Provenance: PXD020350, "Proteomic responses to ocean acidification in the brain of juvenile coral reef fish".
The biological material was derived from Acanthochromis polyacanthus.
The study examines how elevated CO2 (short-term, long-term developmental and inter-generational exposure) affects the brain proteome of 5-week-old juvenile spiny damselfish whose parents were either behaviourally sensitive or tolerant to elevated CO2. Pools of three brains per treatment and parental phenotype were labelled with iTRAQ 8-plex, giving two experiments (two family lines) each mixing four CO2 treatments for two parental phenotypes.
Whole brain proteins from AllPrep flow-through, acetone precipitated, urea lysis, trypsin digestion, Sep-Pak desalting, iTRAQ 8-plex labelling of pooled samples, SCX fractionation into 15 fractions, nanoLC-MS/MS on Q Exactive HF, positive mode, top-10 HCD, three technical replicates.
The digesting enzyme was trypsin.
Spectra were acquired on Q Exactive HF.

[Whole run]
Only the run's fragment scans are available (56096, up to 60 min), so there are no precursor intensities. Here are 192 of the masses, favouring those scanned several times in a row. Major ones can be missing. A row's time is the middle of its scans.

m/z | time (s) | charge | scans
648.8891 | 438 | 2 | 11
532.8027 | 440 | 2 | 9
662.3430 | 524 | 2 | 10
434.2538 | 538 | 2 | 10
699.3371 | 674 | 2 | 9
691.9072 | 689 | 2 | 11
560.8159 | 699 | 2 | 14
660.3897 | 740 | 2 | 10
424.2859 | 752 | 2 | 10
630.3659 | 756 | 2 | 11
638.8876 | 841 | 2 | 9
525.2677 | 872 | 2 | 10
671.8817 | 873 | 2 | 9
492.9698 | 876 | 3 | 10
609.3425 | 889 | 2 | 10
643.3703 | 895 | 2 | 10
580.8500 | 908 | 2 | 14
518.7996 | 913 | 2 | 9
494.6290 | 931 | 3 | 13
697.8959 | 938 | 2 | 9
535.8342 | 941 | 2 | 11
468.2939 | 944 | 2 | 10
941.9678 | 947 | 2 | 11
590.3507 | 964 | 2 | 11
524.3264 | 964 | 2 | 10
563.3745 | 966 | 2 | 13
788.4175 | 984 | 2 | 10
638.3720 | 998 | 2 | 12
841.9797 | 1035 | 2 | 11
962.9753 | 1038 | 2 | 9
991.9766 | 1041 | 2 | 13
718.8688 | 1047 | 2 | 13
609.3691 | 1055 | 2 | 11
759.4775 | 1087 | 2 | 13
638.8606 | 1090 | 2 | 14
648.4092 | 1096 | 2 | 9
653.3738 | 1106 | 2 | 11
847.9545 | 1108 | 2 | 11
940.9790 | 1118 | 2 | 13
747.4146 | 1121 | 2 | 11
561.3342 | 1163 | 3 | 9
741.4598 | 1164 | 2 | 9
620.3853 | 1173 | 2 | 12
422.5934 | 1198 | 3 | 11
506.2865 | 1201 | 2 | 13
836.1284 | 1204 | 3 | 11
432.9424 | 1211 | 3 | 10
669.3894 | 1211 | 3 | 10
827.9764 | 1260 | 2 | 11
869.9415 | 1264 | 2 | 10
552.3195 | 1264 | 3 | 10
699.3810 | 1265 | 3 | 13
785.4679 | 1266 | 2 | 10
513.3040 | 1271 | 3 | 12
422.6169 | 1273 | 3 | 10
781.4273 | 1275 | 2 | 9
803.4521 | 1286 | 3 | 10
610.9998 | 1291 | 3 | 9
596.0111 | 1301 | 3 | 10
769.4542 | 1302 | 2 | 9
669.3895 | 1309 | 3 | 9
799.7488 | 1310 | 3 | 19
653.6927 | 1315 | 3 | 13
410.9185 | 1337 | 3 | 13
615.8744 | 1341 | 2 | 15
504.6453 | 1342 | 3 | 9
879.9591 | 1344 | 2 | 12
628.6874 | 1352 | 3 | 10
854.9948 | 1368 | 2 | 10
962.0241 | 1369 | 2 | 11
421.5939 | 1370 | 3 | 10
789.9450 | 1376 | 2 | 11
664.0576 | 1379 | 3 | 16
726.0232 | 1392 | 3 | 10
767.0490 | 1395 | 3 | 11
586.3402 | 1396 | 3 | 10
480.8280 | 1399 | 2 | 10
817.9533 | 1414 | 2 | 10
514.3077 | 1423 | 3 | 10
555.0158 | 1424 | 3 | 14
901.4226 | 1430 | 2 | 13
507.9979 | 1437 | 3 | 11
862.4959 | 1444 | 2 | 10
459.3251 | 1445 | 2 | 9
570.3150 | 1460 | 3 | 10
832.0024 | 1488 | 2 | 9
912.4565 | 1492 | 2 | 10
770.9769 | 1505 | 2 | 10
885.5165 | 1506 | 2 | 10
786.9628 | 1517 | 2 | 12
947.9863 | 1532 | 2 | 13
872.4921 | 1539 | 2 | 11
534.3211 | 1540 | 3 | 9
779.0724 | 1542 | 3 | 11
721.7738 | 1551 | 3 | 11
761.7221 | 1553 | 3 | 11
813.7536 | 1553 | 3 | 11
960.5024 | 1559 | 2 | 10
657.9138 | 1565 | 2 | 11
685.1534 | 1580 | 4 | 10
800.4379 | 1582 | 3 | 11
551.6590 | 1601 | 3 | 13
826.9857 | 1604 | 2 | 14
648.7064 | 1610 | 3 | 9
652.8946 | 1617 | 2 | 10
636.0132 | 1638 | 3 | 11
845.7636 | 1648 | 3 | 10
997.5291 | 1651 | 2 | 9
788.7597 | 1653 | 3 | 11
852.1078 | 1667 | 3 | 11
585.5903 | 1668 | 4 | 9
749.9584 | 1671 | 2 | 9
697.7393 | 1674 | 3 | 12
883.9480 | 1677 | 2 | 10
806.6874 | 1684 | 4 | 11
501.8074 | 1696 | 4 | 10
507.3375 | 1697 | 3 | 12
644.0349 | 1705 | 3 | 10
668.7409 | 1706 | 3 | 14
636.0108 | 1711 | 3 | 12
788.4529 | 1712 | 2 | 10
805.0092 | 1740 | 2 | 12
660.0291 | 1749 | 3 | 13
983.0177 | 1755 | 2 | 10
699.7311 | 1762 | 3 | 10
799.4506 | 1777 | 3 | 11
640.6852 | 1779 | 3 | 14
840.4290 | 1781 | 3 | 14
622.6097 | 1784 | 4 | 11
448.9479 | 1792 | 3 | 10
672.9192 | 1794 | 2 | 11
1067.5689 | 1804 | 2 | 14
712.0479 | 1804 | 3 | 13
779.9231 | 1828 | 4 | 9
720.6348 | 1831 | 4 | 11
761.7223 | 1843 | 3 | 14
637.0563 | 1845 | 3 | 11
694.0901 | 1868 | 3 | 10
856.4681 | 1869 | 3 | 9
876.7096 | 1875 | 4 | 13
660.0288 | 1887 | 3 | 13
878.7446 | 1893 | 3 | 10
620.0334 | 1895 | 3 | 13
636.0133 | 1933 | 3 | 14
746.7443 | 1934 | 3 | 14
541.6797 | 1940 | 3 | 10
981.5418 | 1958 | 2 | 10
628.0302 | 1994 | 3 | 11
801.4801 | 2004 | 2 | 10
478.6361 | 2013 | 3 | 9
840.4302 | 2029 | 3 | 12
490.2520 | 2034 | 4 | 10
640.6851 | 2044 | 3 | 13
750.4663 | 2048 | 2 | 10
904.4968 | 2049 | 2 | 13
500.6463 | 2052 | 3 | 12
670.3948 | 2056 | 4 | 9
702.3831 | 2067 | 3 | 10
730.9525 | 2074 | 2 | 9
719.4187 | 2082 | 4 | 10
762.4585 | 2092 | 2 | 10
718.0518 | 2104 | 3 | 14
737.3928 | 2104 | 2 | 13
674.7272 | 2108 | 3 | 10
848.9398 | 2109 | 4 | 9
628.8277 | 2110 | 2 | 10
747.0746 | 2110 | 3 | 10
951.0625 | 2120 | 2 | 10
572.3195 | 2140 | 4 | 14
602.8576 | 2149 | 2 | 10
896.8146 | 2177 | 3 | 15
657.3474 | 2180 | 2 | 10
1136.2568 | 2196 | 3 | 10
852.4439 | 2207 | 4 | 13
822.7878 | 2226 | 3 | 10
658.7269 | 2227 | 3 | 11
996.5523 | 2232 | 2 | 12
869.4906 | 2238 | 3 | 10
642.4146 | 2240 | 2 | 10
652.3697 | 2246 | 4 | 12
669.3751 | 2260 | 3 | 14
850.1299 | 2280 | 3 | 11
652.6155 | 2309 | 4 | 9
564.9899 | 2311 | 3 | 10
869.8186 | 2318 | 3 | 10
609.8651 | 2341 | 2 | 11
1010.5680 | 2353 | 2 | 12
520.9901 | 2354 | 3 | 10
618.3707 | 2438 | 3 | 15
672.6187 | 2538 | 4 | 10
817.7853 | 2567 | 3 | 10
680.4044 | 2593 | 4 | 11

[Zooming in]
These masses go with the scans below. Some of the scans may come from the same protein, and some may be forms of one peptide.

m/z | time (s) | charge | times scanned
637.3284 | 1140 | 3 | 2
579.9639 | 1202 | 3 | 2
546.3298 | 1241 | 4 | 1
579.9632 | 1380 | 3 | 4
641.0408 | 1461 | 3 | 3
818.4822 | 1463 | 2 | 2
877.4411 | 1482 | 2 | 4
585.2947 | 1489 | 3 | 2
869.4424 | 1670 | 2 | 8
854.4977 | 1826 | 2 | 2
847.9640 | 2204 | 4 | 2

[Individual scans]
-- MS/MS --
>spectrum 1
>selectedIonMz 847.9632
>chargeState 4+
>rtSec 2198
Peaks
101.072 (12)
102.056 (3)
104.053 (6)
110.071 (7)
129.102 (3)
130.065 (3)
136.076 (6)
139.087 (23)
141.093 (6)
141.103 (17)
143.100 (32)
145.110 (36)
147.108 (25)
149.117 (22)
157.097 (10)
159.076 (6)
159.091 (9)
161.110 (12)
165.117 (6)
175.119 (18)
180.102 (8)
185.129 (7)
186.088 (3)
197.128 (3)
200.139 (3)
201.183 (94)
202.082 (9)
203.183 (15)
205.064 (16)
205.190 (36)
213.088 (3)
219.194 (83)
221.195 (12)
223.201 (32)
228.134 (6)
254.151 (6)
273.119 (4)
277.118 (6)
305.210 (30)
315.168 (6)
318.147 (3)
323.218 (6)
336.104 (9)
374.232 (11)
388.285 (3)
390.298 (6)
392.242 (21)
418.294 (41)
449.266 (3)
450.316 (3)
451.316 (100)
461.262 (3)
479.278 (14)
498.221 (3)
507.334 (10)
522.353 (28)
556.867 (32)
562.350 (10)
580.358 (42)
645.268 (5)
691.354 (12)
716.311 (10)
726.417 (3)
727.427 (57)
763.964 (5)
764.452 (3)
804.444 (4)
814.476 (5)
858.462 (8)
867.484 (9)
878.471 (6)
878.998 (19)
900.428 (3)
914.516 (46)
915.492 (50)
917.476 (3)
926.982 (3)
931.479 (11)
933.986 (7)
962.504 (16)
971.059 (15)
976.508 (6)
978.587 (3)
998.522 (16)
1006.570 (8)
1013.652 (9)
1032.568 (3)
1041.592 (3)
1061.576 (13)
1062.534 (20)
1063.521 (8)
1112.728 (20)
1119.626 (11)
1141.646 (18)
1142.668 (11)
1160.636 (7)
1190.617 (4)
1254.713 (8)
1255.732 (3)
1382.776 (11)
Fragment assignments:
ion	m/z
y1 +K[iTRAQ8plex]	451.316
y2 +E	580.358
y3 +F	727.427
y4 +M	858.462
y5 +G	915.492
y6 +M[Oxidation]	1062.534
y14 2+	931.479
b1 +[iTRAQ8plex]-I	418.294
b3 +YK[iTRAQ8plex]	1013.652
b3 2+	507.334
b4 +V	1112.728
b4 2+	556.867
b8 2+	763.964
b9 2+ +T	814.476
b10 2+ +E	878.998
b11 2+ +A	914.516
b12 2+ +L	971.059
b13 2+ +A	1006.570
y2-H2O	562.350
y6-CH4SO	998.522
b14-NH3 2+	1041.592
a1	390.298
internal ASN	273.119
internal SNL	315.168
internal LM[Oxidation]G	318.147
internal M[Oxidation]GM	336.104
internal PSTETE	645.268
imm(E)	102.056
imm(M)	104.053
imm(Y)	136.076
intact tag	305.210
Candidate peptides:
#1 [iTRAQ8plex]-IYK[iTRAQ8plex]VPSTETEALASNLM[Oxidation]GMFEK[iTRAQ8plex] via the M+1 peak: 95%
Source protein: Rab GDP dissociation inhibitor (A0A3Q1FTE0)

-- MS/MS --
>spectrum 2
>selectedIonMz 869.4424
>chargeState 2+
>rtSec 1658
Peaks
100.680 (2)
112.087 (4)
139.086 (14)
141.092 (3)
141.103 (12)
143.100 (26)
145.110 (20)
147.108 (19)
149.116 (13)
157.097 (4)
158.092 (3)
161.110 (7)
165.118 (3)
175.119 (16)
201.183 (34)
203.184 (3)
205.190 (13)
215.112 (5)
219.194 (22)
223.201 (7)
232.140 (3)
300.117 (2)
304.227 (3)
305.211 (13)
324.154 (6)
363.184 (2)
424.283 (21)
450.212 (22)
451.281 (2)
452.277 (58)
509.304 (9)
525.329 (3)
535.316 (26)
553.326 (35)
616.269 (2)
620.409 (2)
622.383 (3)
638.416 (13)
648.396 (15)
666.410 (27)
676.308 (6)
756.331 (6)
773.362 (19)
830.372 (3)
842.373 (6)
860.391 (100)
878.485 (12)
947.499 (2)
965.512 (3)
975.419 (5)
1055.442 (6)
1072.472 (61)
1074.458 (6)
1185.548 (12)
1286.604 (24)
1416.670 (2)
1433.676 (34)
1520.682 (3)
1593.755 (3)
Fragment assignments:
ion	m/z
y1 +R	175.119
y2 +G	232.140
y3 +M	363.184
y4 +S	450.212
y6 +PE	676.308
y7 +P	773.362
y8 +S	860.391
y9 +D	975.419
y10 +P	1072.472
y11 +L	1185.548
y12 +T	1286.604
b1 +[iTRAQ8plex]-F	452.277
b2 +T	553.326
b3 +L	666.410
b5 +PD	878.485
b6 +S	965.512
y1-NH3	158.092
y2-NH3	215.112
y7-NH3	756.331
y8-H2O	842.373
y10-NH3	1055.442
b2-H2O	535.316
b3-H2O	648.396
a1	424.283
a2	525.329
a3	638.416
internal PDS	300.117
internal PPE	324.154
imm(R-NH3)	112.087
intact tag	305.211
Candidate peptides:
#1 [iTRAQ8plex]-FTLPDSPPESMGR: 99%
Source protein: Rab GDP dissociation inhibitor (A0A3Q1FTE0)

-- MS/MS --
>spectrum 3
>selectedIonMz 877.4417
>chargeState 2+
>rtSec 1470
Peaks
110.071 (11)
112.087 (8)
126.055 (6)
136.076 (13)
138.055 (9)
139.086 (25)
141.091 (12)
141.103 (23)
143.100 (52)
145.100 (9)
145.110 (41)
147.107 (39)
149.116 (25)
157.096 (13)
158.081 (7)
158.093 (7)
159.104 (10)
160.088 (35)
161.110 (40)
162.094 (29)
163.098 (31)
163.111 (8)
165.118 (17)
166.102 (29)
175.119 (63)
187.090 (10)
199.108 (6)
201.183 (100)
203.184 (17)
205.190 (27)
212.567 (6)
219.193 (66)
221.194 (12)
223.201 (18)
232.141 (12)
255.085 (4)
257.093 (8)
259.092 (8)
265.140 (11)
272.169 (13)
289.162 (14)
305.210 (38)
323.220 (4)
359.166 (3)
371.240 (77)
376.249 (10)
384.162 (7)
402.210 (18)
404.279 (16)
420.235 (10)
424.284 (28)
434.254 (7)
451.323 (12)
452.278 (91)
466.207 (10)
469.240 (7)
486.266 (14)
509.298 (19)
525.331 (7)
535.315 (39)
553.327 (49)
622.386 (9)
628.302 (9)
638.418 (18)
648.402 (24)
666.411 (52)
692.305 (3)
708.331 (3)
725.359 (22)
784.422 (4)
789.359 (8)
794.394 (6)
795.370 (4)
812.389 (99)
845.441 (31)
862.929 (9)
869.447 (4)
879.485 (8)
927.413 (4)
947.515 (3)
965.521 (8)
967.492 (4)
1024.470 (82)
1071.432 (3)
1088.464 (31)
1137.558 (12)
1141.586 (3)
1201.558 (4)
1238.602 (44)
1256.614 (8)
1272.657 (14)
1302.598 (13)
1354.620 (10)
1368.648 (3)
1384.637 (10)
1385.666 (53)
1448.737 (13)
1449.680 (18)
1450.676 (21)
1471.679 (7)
Relative to scan 2, this peptide measures about 16.00 Da heavier. The peaks in common include scan 2's b1, b2, b3, b6, y1 and y2. Moved by the same mass: that scan's y4 to 466.207, y6 to 692.305, y7 to 789.359, y10 to 1088.464, y11 to 1201.558.
Fragment assignments:
ion	m/z
y1 +R	175.119
y2 +G	232.141
y4 +SM[Oxidation]	466.207
y6 +PE	692.305
y7 +P	789.359
y10 +PDS	1088.464
y11 +L	1201.558
y12 +T	1302.598
b1 +[iTRAQ8plex]-F	452.278
b2 +T	553.327
b3 +L	666.411
b6 +PDS	965.521
y1-NH3	158.093
y4-CH4SO	402.210
y6-CH4SO	628.302
y7-CH4SO	725.359
y8-CH4SO	812.389
y9-CH4SO	927.413
y10-CH4SO	1024.470
y10-NH3	1071.432
y11-CH4SO	1137.558
y12-CH4SO	1238.602
b2-H2O	535.315
b3-H2O	648.402
b6-H2O	947.515
a1	424.284
a2	525.331
a3	638.418
parent-CH4SO 2+	845.441
imm(R-NH3)	112.087
intact tag	305.210
Candidate peptides:
#1 [iTRAQ8plex]-FTLPDSPPESM[Oxidation]GR: 99%
Source protein: Rab GDP dissociation inhibitor (A0A3Q1FTE0)

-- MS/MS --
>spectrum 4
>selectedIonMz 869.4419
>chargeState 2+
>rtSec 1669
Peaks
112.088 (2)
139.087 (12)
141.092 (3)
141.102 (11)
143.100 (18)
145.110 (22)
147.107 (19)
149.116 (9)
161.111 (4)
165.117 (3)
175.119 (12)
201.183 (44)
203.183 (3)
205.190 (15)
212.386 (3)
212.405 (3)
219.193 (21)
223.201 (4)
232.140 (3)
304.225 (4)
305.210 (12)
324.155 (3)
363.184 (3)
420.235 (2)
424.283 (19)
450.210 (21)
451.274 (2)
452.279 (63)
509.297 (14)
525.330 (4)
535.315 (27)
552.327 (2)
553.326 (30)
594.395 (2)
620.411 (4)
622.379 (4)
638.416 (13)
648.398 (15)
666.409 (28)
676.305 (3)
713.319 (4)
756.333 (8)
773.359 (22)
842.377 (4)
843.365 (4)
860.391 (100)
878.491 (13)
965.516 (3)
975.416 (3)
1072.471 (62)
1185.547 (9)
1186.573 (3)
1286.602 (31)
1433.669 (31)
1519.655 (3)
Same precursor as scan 2 and at about the same time. Shared peaks include scan 2's y4, y6, y7, y8, y9, y10, y11 and y12.
Fragment assignments:
ion	m/z
y1 +R	175.119
y2 +G	232.140
y3 +M	363.184
y4 +S	450.210
y6 +PE	676.305
y7 +P	773.359
y8 +S	860.391
y9 +D	975.416
y10 +P	1072.471
y11 +L	1185.547
y12 +T	1286.602
b1 +[iTRAQ8plex]-F	452.279
b2 +T	553.326
b3 +L	666.409
b5 +PD	878.491
b6 +S	965.516
y7-NH3	756.333
y8-H2O	842.377
y8-NH3	843.365
b2-H2O	535.315
b3-H2O	648.398
a1	424.283
a2	525.330
a3	638.416
internal PPE	324.155
imm(R-NH3)	112.088
intact tag	305.210
Candidate peptides:
#1 [iTRAQ8plex]-FTLPDSPPESMGR: 99%
Source protein: Rab GDP dissociation inhibitor (A0A3Q1FTE0)

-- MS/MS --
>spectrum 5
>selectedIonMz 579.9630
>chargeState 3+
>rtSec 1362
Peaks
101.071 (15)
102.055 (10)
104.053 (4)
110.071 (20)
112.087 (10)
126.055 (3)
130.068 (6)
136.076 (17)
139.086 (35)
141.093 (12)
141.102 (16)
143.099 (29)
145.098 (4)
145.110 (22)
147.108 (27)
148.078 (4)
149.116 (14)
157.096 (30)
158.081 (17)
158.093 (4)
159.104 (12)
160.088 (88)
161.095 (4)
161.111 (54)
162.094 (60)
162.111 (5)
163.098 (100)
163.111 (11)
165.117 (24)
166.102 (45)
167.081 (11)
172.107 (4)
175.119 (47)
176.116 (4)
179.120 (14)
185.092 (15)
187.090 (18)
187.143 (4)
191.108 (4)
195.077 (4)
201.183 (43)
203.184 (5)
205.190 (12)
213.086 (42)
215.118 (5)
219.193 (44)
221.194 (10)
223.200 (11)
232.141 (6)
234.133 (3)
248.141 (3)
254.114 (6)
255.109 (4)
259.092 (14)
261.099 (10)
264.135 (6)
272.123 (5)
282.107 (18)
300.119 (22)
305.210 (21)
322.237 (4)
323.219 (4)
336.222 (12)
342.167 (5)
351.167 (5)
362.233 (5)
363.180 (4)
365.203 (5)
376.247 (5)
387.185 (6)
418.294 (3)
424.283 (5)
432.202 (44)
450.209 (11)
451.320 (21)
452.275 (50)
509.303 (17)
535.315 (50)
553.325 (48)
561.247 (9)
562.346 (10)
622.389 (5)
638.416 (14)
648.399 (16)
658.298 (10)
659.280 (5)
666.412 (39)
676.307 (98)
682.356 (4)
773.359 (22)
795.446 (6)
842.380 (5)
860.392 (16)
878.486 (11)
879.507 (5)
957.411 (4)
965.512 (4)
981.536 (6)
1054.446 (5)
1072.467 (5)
The same neutral mass as scan 4, at another charge, but 5 min earlier. Shared peaks include scan 4's y1, y2, y3, y4, y6, y7, y8 and y10.
Fragment assignments:
ion	m/z
y1 +R	175.119
y2 +G	232.141
y3 +M	363.180
y4 +S	450.209
y6 +PE	676.307
y7 +P	773.359
y7 2+	387.185
y8 +S	860.392
y10 +PD	1072.467
b1 +[iTRAQ8plex]-F	452.275
b2 +T	553.325
b3 +L	666.412
b5 +PD	878.486
b6 +S	965.512
y1-NH3	158.093
y2-NH3	215.118
y4-H2O	432.202
y5-H2O	561.247
y6-H2O	658.298
y6-NH3	659.280
y8-H2O	842.380
y9-H2O	957.411
y10-H2O	1054.446
b2-H2O	535.315
b3-H2O	648.399
a1	424.283
a3	638.416
internal PDS-H2O	282.107
internal PDS	300.119
imm(E)	102.055
imm(M)	104.053
imm(R-NH3)	112.087
intact tag	305.210
Candidate peptides:
#1 [iTRAQ8plex]-FTLPDSPPESMGR: 99%
Source protein: Rab GDP dissociation inhibitor (A0A3Q1FTE0)

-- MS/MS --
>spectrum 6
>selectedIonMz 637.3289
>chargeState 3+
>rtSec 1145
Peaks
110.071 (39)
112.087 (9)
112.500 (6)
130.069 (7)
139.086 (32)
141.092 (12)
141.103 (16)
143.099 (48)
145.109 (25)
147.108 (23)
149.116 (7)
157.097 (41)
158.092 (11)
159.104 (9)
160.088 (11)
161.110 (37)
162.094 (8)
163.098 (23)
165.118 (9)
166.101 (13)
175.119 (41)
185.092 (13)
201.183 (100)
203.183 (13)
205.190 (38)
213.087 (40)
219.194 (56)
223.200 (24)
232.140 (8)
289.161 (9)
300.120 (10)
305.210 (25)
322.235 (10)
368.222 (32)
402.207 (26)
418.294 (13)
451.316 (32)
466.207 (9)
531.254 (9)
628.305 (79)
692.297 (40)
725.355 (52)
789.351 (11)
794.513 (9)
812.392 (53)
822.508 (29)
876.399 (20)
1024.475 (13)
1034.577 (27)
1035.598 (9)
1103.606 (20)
Relative to scan 3, the neutral mass is about 156.10 Da heavier. Recurring here: scan 3's y1, y2, y4, y6 and y7. Moved by the same mass: that scan's b3 to 822.508 (b4 here).
Fragment assignments:
ion	m/z
y1 +R	175.119
y2 +G	232.140
y4 +SM[Oxidation]	466.207
y6 +PE	692.297
y7 +P	789.351
y8 +S	876.399
b4	822.508
b6 +PD	1034.577
y1-NH3	158.092
y4-CH4SO	402.207
y5-CH4SO	531.254
y6-CH4SO	628.305
y7-CH4SO	725.355
y8-CH4SO	812.392
b7-H2O	1103.606
a4	794.513
imm(R-NH3)	112.087
intact tag	305.210
Candidate peptides:
#1 [iTRAQ8plex]-RFTLPDSPPESM[Oxidation]GR: 99%
Source protein: Rab GDP dissociation inhibitor (A0A3Q1FTE0)

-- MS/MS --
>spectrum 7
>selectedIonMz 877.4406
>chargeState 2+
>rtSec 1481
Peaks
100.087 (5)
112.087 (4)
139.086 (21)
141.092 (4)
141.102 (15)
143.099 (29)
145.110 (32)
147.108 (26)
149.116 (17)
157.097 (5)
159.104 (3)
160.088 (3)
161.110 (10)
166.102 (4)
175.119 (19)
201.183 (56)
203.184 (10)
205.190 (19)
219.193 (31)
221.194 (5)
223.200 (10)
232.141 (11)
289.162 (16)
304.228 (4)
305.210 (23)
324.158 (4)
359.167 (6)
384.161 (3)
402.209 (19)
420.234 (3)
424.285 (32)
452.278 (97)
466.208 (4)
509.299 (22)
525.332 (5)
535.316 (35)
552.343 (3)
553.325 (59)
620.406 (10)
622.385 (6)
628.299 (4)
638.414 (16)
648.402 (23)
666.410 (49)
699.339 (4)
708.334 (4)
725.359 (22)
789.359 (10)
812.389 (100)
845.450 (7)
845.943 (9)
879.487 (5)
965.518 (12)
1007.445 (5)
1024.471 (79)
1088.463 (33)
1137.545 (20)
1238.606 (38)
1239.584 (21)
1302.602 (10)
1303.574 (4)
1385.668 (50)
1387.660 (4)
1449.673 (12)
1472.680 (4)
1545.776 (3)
The same precursor as scan 3 and at about the same time. The peaks in common include that scan's b3, b6, y1, y2, y4, y7, y10 and y12.
Fragment assignments:
ion	m/z
y1 +R	175.119
y2 +G	232.141
y4 +SM[Oxidation]	466.208
y7 +PPE	789.359
y10 +PDS	1088.463
y12 +TL	1302.602
b1 +[iTRAQ8plex]-F	452.278
b2 +T	553.325
b3 +L	666.410
b6 +PDS	965.518
y4-CH4SO	402.209
y6-CH4SO	628.299
y7-CH4SO	725.359
y8-CH4SO	812.389
y10-CH4SO	1024.471
y11-CH4SO	1137.545
b2-H2O	535.316
b3-H2O	648.402
a1	424.285
a2	525.332
a3	638.414
imm(R-NH3)	112.087
intact tag	305.210
Candidate peptides:
#1 [iTRAQ8plex]-FTLPDSPPESM[Oxidation]GR: 99%
Source protein: Rab GDP dissociation inhibitor (A0A3Q1FTE0)

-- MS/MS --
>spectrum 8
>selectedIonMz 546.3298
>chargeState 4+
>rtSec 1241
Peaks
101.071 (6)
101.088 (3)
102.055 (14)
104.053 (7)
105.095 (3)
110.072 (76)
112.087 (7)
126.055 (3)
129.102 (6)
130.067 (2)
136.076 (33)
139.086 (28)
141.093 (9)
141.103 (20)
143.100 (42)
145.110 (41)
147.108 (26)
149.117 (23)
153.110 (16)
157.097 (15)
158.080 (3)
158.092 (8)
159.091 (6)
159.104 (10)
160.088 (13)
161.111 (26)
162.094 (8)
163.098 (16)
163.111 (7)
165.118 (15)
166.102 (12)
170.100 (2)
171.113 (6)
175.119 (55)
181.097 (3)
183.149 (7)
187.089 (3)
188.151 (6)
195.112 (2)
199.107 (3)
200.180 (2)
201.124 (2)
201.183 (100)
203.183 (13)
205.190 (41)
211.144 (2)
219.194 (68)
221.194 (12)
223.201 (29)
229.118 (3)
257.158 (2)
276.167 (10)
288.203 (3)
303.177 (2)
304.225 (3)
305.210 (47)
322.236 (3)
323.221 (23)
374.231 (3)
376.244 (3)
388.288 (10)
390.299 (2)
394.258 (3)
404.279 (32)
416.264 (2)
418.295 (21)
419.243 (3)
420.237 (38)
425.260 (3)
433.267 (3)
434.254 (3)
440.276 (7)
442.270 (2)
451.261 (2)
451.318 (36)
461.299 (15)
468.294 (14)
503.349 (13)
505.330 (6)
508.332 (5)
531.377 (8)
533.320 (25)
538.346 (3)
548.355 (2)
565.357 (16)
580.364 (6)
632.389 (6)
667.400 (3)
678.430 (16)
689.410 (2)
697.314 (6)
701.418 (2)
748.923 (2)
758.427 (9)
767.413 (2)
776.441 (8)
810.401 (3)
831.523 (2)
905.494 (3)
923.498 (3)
Fragment assignments:
ion	m/z
y1 +K[iTRAQ8plex]	451.318
y2 +G	508.332
y3 +G	565.357
b1 +[iTRAQ8plex]-V	404.279
b2 +V	503.349
b3 +E	632.389
b4 +G	689.410
b5 +S	776.441
b5-H2O	758.427
b6-H2O	905.494
imm(E)	102.055
imm(Y)	136.076
intact tag	305.210
Candidate peptides:
#1 [iTRAQ8plex]-VVEGSFVYK[iTRAQ8plex]GGK[iTRAQ8plex]: 90%
Source protein: Rab GDP dissociation inhibitor (A0A3Q1FTE0)

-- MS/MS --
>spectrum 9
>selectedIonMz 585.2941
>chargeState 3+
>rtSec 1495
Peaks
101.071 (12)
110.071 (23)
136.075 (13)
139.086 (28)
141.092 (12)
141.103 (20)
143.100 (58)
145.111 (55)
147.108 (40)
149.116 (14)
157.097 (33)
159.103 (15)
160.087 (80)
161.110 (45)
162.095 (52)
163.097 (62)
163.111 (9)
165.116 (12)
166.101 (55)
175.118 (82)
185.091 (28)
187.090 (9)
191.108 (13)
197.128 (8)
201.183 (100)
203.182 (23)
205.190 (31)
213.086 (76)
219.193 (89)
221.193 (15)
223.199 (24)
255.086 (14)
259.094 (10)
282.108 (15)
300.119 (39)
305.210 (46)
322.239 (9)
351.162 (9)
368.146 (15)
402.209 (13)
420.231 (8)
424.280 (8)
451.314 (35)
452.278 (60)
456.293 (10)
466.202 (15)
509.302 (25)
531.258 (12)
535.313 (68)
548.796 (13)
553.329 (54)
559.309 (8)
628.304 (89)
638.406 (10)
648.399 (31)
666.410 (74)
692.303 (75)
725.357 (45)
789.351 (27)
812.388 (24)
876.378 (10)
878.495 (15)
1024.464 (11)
Same neutral mass as scan 7, in a different charge state and at about the same time. The peaks in common include scan 7's b1, b2, b3, y1, y4 and y7.
Fragment assignments:
ion	m/z
y1 +R	175.118
y4 +SM[Oxidation]G	466.202
y6 +PE	692.303
y7 +P	789.351
y8 +S	876.378
b1 +[iTRAQ8plex]-F	452.278
b2 +T	553.329
b3 +L	666.410
b5 +PD	878.495
y4-CH4SO	402.209
y6-CH4SO	628.304
y7-CH4SO	725.357
y8-CH4SO	812.388
y10-CH4SO	1024.464
b2-H2O	535.313
b3-H2O	648.399
a1	424.280
a3	638.406
internal PDS-H2O	282.108
internal PDS	300.119
intact tag	305.210
Candidate peptides:
#1 [iTRAQ8plex]-FTLPDSPPESM[Oxidation]GR: 99%
Source protein: Rab GDP dissociation inhibitor (A0A3Q1FTE0)

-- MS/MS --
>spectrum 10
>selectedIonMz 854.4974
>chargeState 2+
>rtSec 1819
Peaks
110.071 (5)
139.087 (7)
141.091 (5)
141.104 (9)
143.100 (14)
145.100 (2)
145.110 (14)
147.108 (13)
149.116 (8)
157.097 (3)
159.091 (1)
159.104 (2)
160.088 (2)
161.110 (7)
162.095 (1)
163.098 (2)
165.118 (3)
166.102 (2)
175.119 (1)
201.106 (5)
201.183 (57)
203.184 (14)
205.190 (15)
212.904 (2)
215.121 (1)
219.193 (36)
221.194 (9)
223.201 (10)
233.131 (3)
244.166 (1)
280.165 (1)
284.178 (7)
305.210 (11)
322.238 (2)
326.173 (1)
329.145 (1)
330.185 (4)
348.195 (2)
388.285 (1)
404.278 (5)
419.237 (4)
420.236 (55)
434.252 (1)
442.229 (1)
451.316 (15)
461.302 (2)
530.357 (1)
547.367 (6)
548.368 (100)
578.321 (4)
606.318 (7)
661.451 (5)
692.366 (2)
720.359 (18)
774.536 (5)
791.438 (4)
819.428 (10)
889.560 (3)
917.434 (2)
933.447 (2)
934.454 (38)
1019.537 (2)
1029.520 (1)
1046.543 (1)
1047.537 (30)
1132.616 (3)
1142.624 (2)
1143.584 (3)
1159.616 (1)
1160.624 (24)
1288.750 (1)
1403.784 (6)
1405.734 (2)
Fragment assignments:
ion	m/z
y1 +K[iTRAQ8plex]	451.316
y2 +P	548.368
y3 +I	661.451
y4 +L	774.536
y5 +D	889.560
y8 +WNV	1288.750
b1 +[iTRAQ8plex]-D	420.236
b2 +W	606.318
b3 +N	720.359
b4 +V	819.428
b5 +D	934.454
b6 +L	1047.537
b7 +I	1160.624
y2-H2O	530.357
b5-NH3	917.434
b6-H2O	1029.520
b7-NH3	1143.584
a2	578.321
a3	692.366
a6	1019.537
internal NVD	329.145
internal NVDL	442.229
imm(W)	159.091
intact tag	305.210
Candidate peptides:
#1 [iTRAQ8plex]-DWNVDLIPK[iTRAQ8plex]: 99%
Source protein: Rab GDP dissociation inhibitor (A0A3Q1FTE0)

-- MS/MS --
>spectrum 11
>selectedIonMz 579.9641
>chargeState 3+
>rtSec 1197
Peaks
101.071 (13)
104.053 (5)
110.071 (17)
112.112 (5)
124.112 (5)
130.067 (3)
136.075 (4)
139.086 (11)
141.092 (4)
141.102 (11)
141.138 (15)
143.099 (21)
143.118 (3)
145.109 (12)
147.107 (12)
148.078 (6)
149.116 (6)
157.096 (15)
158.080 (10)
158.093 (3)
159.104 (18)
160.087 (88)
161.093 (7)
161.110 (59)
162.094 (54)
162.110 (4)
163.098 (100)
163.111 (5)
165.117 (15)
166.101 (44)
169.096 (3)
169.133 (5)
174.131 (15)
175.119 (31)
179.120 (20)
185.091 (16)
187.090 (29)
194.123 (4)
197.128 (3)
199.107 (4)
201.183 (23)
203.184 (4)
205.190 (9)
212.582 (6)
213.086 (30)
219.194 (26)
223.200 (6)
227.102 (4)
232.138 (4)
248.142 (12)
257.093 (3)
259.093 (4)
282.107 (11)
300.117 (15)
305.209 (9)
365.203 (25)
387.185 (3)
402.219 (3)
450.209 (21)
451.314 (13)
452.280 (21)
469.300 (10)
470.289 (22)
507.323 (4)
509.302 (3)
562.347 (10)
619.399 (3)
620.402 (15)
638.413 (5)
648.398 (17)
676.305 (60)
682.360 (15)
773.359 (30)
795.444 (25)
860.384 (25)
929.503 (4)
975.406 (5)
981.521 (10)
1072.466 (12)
Same neutral mass as scan 2, in a different charge state, but 8 min earlier. The peaks in common include scan 2's y1, y2, y4, y6, y7, y8, y9 and y10.
Fragment assignments:
ion	m/z
y1 +R	175.119
y2 +G	232.138
y4 +SM	450.209
y6 +PE	676.305
y7 +P	773.359
y7 2+	387.185
y8 +S	860.384
y9 +D	975.406
y10 +P	1072.466
b1 +[iTRAQ8plex]-F	452.280
y1-NH3	158.093
b3-H2O	648.398
a3	638.413
imm(M)	104.053
intact tag	305.209
Candidate peptides:
#1 [iTRAQ8plex]-FTLPDSPPESMGR: 99%
Source protein: Rab GDP dissociation inhibitor (A0A3Q1FTE0)

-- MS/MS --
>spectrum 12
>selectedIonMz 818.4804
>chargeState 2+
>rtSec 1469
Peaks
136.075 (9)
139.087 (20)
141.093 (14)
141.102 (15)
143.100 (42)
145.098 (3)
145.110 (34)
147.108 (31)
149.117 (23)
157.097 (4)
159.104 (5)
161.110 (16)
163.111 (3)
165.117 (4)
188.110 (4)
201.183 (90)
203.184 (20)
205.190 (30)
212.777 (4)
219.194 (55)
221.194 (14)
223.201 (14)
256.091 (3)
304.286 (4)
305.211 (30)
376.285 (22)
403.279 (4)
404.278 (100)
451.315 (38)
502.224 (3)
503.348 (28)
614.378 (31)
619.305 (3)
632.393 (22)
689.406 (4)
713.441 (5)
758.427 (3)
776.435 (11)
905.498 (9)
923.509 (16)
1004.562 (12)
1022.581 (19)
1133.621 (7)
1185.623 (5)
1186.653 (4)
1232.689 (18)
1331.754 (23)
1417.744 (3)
Against scan 8, this peptide measures about 546.34 Da lighter. Recurring here: that scan's b1, b2, b3, b4, b5 and y1.
Fragment assignments:
ion	m/z
y1 +K[iTRAQ8plex]	451.315
y2 +Y	614.378
y3 +V	713.441
y6 +GSF	1004.562
y7 +E	1133.621
y8 +V	1232.689
b1 +[iTRAQ8plex]-V	404.278
b2 +V	503.348
b3 +E	632.393
b4 +G	689.406
b5 +S	776.435
b6 +F	923.509
b7 +V	1022.581
b8 +Y	1185.623
b5-H2O	758.427
b6-H2O	905.498
a1	376.285
imm(Y)	136.075
intact tag	305.211
Candidate peptides:
#1 [iTRAQ8plex]-VVEGSFVYK[iTRAQ8plex]: 99%
Source protein: Rab GDP dissociation inhibitor (A0A3Q1FTE0)

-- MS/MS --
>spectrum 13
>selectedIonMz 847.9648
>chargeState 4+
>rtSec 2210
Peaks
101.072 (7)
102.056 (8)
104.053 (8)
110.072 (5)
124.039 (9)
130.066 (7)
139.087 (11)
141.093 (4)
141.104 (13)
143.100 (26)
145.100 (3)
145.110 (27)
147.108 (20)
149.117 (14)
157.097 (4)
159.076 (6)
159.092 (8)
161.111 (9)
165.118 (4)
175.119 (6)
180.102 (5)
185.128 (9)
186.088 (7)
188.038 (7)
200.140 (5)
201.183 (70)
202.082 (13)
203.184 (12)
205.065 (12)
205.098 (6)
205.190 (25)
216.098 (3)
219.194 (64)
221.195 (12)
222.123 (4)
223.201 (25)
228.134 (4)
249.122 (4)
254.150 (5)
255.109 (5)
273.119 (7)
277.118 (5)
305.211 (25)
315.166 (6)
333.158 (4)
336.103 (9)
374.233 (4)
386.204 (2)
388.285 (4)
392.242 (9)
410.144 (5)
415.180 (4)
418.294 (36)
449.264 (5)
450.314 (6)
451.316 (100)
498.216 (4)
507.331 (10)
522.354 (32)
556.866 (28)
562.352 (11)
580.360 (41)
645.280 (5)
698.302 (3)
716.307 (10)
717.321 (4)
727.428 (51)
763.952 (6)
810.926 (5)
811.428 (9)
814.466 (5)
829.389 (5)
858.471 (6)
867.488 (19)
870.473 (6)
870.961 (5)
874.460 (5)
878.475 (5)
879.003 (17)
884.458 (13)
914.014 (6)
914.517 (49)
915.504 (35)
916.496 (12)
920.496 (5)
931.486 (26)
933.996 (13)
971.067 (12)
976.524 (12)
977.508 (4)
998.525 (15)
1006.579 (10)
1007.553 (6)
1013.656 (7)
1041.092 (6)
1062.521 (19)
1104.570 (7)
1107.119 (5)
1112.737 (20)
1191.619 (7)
Fragment assignments:
ion	m/z
y1 +K[iTRAQ8plex]	451.316
y2 +E	580.360
y3 +F	727.428
y4 +M[Oxidation]	874.460
y5 +G	931.486
y6 +M	1062.521
b1 +[iTRAQ8plex]-I	418.294
b3 +YK[iTRAQ8plex]	1013.656
b3 2+	507.331
b4 +V	1112.737
b4 2+	556.866
b8 2+	763.952
b9 2+ +T	814.466
b10 2+ +E	879.003
b11 2+ +A	914.517
b12 2+ +L	971.067
b13 2+ +A	1006.579
b15 2+ +SN	1107.119
y2-H2O	562.352
y5-CH4SO	867.488
y6-CH4SO	998.525
b10-NH3 2+	870.473
b14-H2O 2+	1041.092
internal ASN-H2O	255.109
internal ASN	273.119
internal SNL	315.166
internal MGM[Oxidation]	336.103
internal LASN	386.204
internal PSTE	415.180
imm(E)	102.056
imm(M)	104.053
intact tag	305.211
Candidate peptides:
#1 [iTRAQ8plex]-IYK[iTRAQ8plex]VPSTETEALASNLMGM[Oxidation]FEK[iTRAQ8plex] via the M+1 peak: 50%
#2 [iTRAQ8plex]-IYK[iTRAQ8plex]VPSTETEALASNLM[Oxidation]GMFEK[iTRAQ8plex] via the M+1 peak: 50%
The site of the modification is ambiguous.
Source protein: Rab GDP dissociation inhibitor (A0A3Q1FTE0)

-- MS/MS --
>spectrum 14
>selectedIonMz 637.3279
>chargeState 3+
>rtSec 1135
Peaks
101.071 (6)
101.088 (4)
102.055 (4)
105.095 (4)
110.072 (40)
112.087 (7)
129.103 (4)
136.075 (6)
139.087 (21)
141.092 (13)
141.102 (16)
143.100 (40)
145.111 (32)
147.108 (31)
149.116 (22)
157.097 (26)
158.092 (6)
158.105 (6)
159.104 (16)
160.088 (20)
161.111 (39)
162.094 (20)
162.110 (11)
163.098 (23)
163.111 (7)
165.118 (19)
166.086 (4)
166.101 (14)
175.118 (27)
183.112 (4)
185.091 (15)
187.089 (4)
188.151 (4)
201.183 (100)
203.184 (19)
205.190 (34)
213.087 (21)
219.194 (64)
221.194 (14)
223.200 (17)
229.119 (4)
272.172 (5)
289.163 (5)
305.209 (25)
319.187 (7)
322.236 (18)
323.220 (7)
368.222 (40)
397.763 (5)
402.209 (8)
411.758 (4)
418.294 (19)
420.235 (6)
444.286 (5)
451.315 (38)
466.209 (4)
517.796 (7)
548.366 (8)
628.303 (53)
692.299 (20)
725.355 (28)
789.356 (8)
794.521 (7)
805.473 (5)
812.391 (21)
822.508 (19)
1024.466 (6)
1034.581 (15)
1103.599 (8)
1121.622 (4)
The same precursor as scan 6 and at about the same time. Shared peaks include that scan's b4, b6, y1, y4, y6 and y7.
Fragment assignments:
ion	m/z
y1 +R	175.118
y4 +SM[Oxidation]G	466.209
y6 +PE	692.299
y7 +P	789.356
b4	822.508
b4 2+	411.758
b6 +PD	1034.581
b6 2+	517.796
b7 +S	1121.622
y1-NH3	158.092
y4-CH4SO	402.209
y6-CH4SO	628.303
y7-CH4SO	725.355
y8-CH4SO	812.391
y10-CH4SO	1024.466
b4-NH3	805.473
b7-H2O	1103.599
imm(E)	102.055
imm(R-NH3)	112.087
intact tag	305.209
Candidate peptides:
#1 [iTRAQ8plex]-RFTLPDSPPESM[Oxidation]GR: 90%
Source protein: Rab GDP dissociation inhibitor (A0A3Q1FTE0)

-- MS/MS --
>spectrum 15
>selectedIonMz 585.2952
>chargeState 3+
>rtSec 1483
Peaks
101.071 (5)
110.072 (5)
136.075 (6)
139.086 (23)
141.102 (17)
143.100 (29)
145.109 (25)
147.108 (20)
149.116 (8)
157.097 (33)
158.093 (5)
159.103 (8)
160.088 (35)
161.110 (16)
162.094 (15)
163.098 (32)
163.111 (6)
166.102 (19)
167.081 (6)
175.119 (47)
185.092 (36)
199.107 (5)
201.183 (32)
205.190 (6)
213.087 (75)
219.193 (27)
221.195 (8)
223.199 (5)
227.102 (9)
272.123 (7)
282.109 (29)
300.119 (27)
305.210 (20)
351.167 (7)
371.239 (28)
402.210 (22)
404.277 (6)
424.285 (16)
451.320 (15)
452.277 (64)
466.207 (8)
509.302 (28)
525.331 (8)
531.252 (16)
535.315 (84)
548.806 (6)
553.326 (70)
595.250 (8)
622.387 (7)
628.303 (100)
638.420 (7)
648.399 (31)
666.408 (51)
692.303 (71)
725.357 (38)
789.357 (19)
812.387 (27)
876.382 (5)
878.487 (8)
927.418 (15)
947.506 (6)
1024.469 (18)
Same neutral mass as scan 7, at another charge and at about the same time. Recurring here: scan 7's b1, b2, b3, y1, y4 and y7.
Fragment assignments:
ion	m/z
y1 +R	175.119
y4 +SM[Oxidation]G	466.207
y5 +E	595.250
y6 +P	692.303
y7 +P	789.357
y8 +S	876.382
b1 +[iTRAQ8plex]-F	452.277
b2 +T	553.326
b3 +L	666.408
b5 +PD	878.487
y1-NH3	158.093
y4-CH4SO	402.210
y5-CH4SO	531.252
y6-CH4SO	628.303
y7-CH4SO	725.357
y8-CH4SO	812.387
y9-CH4SO	927.418
y10-CH4SO	1024.469
b2-H2O	535.315
b3-H2O	648.399
b6-H2O	947.506
a1	424.285
a2	525.331
a3	638.420
internal PDS-H2O	282.109
internal PDS	300.119
intact tag	305.210
Candidate peptides:
#1 [iTRAQ8plex]-FTLPDSPPESM[Oxidation]GR: 99%
Source protein: Rab GDP dissociation inhibitor (A0A3Q1FTE0)

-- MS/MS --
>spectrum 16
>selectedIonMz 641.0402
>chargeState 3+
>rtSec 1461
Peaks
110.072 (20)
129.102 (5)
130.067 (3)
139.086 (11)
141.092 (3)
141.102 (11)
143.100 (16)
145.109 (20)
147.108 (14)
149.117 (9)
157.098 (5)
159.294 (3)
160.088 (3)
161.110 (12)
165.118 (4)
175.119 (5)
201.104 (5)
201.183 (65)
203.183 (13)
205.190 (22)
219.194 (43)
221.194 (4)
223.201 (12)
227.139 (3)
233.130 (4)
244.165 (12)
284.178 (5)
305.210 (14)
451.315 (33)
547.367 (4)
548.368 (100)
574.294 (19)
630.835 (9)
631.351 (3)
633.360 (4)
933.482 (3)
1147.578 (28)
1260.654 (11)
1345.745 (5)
Compared with scan 10, the neutral mass is about 213.12 Da heavier. The peaks in common include scan 10's y1 and y2. Moved by the same mass: that scan's b1 to 633.360 (b3 here), b3 to 933.482 (b5 here), b5 to 1147.578 (b7 here), b6 to 1260.654 (b8 here).
Fragment assignments:
ion	m/z
y1 +K[iTRAQ8plex]	451.315
y2 +P	548.368
b3 +[iTRAQ8plex]-GRD	633.360
b5 +WN	933.482
b7 +VD	1147.578
b7 2+	574.294
b8 +L	1260.654
b8 2+	630.835
intact tag	305.210
Candidate peptides:
#1 [iTRAQ8plex]-GRDWNVDLIPK[iTRAQ8plex]: 99%
Source protein: Rab GDP dissociation inhibitor (A0A3Q1FTE0)

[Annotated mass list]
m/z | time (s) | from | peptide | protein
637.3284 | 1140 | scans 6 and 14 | [iTRAQ8plex]-RFTLPDSPPESM[Oxidation]GR | Rab GDP dissociation inhibitor (A0A3Q1FTE0)
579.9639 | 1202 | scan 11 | [iTRAQ8plex]-FTLPDSPPESMGR | Rab GDP dissociation inhibitor (A0A3Q1FTE0)
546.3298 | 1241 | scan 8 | [iTRAQ8plex]-VVEGSFVYK[iTRAQ8plex]GGK[iTRAQ8plex] | Rab GDP dissociation inhibitor (A0A3Q1FTE0)
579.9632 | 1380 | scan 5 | [iTRAQ8plex]-FTLPDSPPESMGR | Rab GDP dissociation inhibitor (A0A3Q1FTE0)
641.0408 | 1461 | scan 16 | [iTRAQ8plex]-GRDWNVDLIPK[iTRAQ8plex] | Rab GDP dissociation inhibitor (A0A3Q1FTE0)
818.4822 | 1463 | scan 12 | [iTRAQ8plex]-VVEGSFVYK[iTRAQ8plex] | Rab GDP dissociation inhibitor (A0A3Q1FTE0)
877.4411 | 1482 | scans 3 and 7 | [iTRAQ8plex]-FTLPDSPPESM[Oxidation]GR | Rab GDP dissociation inhibitor (A0A3Q1FTE0)
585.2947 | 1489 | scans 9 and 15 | [iTRAQ8plex]-FTLPDSPPESM[Oxidation]GR | Rab GDP dissociation inhibitor (A0A3Q1FTE0)
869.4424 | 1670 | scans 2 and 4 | [iTRAQ8plex]-FTLPDSPPESMGR | Rab GDP dissociation inhibitor (A0A3Q1FTE0)
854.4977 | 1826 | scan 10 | [iTRAQ8plex]-DWNVDLIPK[iTRAQ8plex] | Rab GDP dissociation inhibitor (A0A3Q1FTE0)
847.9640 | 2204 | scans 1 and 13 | [iTRAQ8plex]-IYK[iTRAQ8plex]VPSTETEALASNLM[Oxidation]GMFEK[iTRAQ8plex] via the M+1 peak | Rab GDP dissociation inhibitor (A0A3Q1FTE0)

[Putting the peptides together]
- Scans 1, 2, 3, 4, 5, 6, 7, 8, 9, 10, 11, 12, 13, 14, 15 and 16: 7 peptides of Rab GDP dissociation inhibitor (A0A3Q1FTE0). These scans cover residues 55-79 and 104-137 of its 447 residues.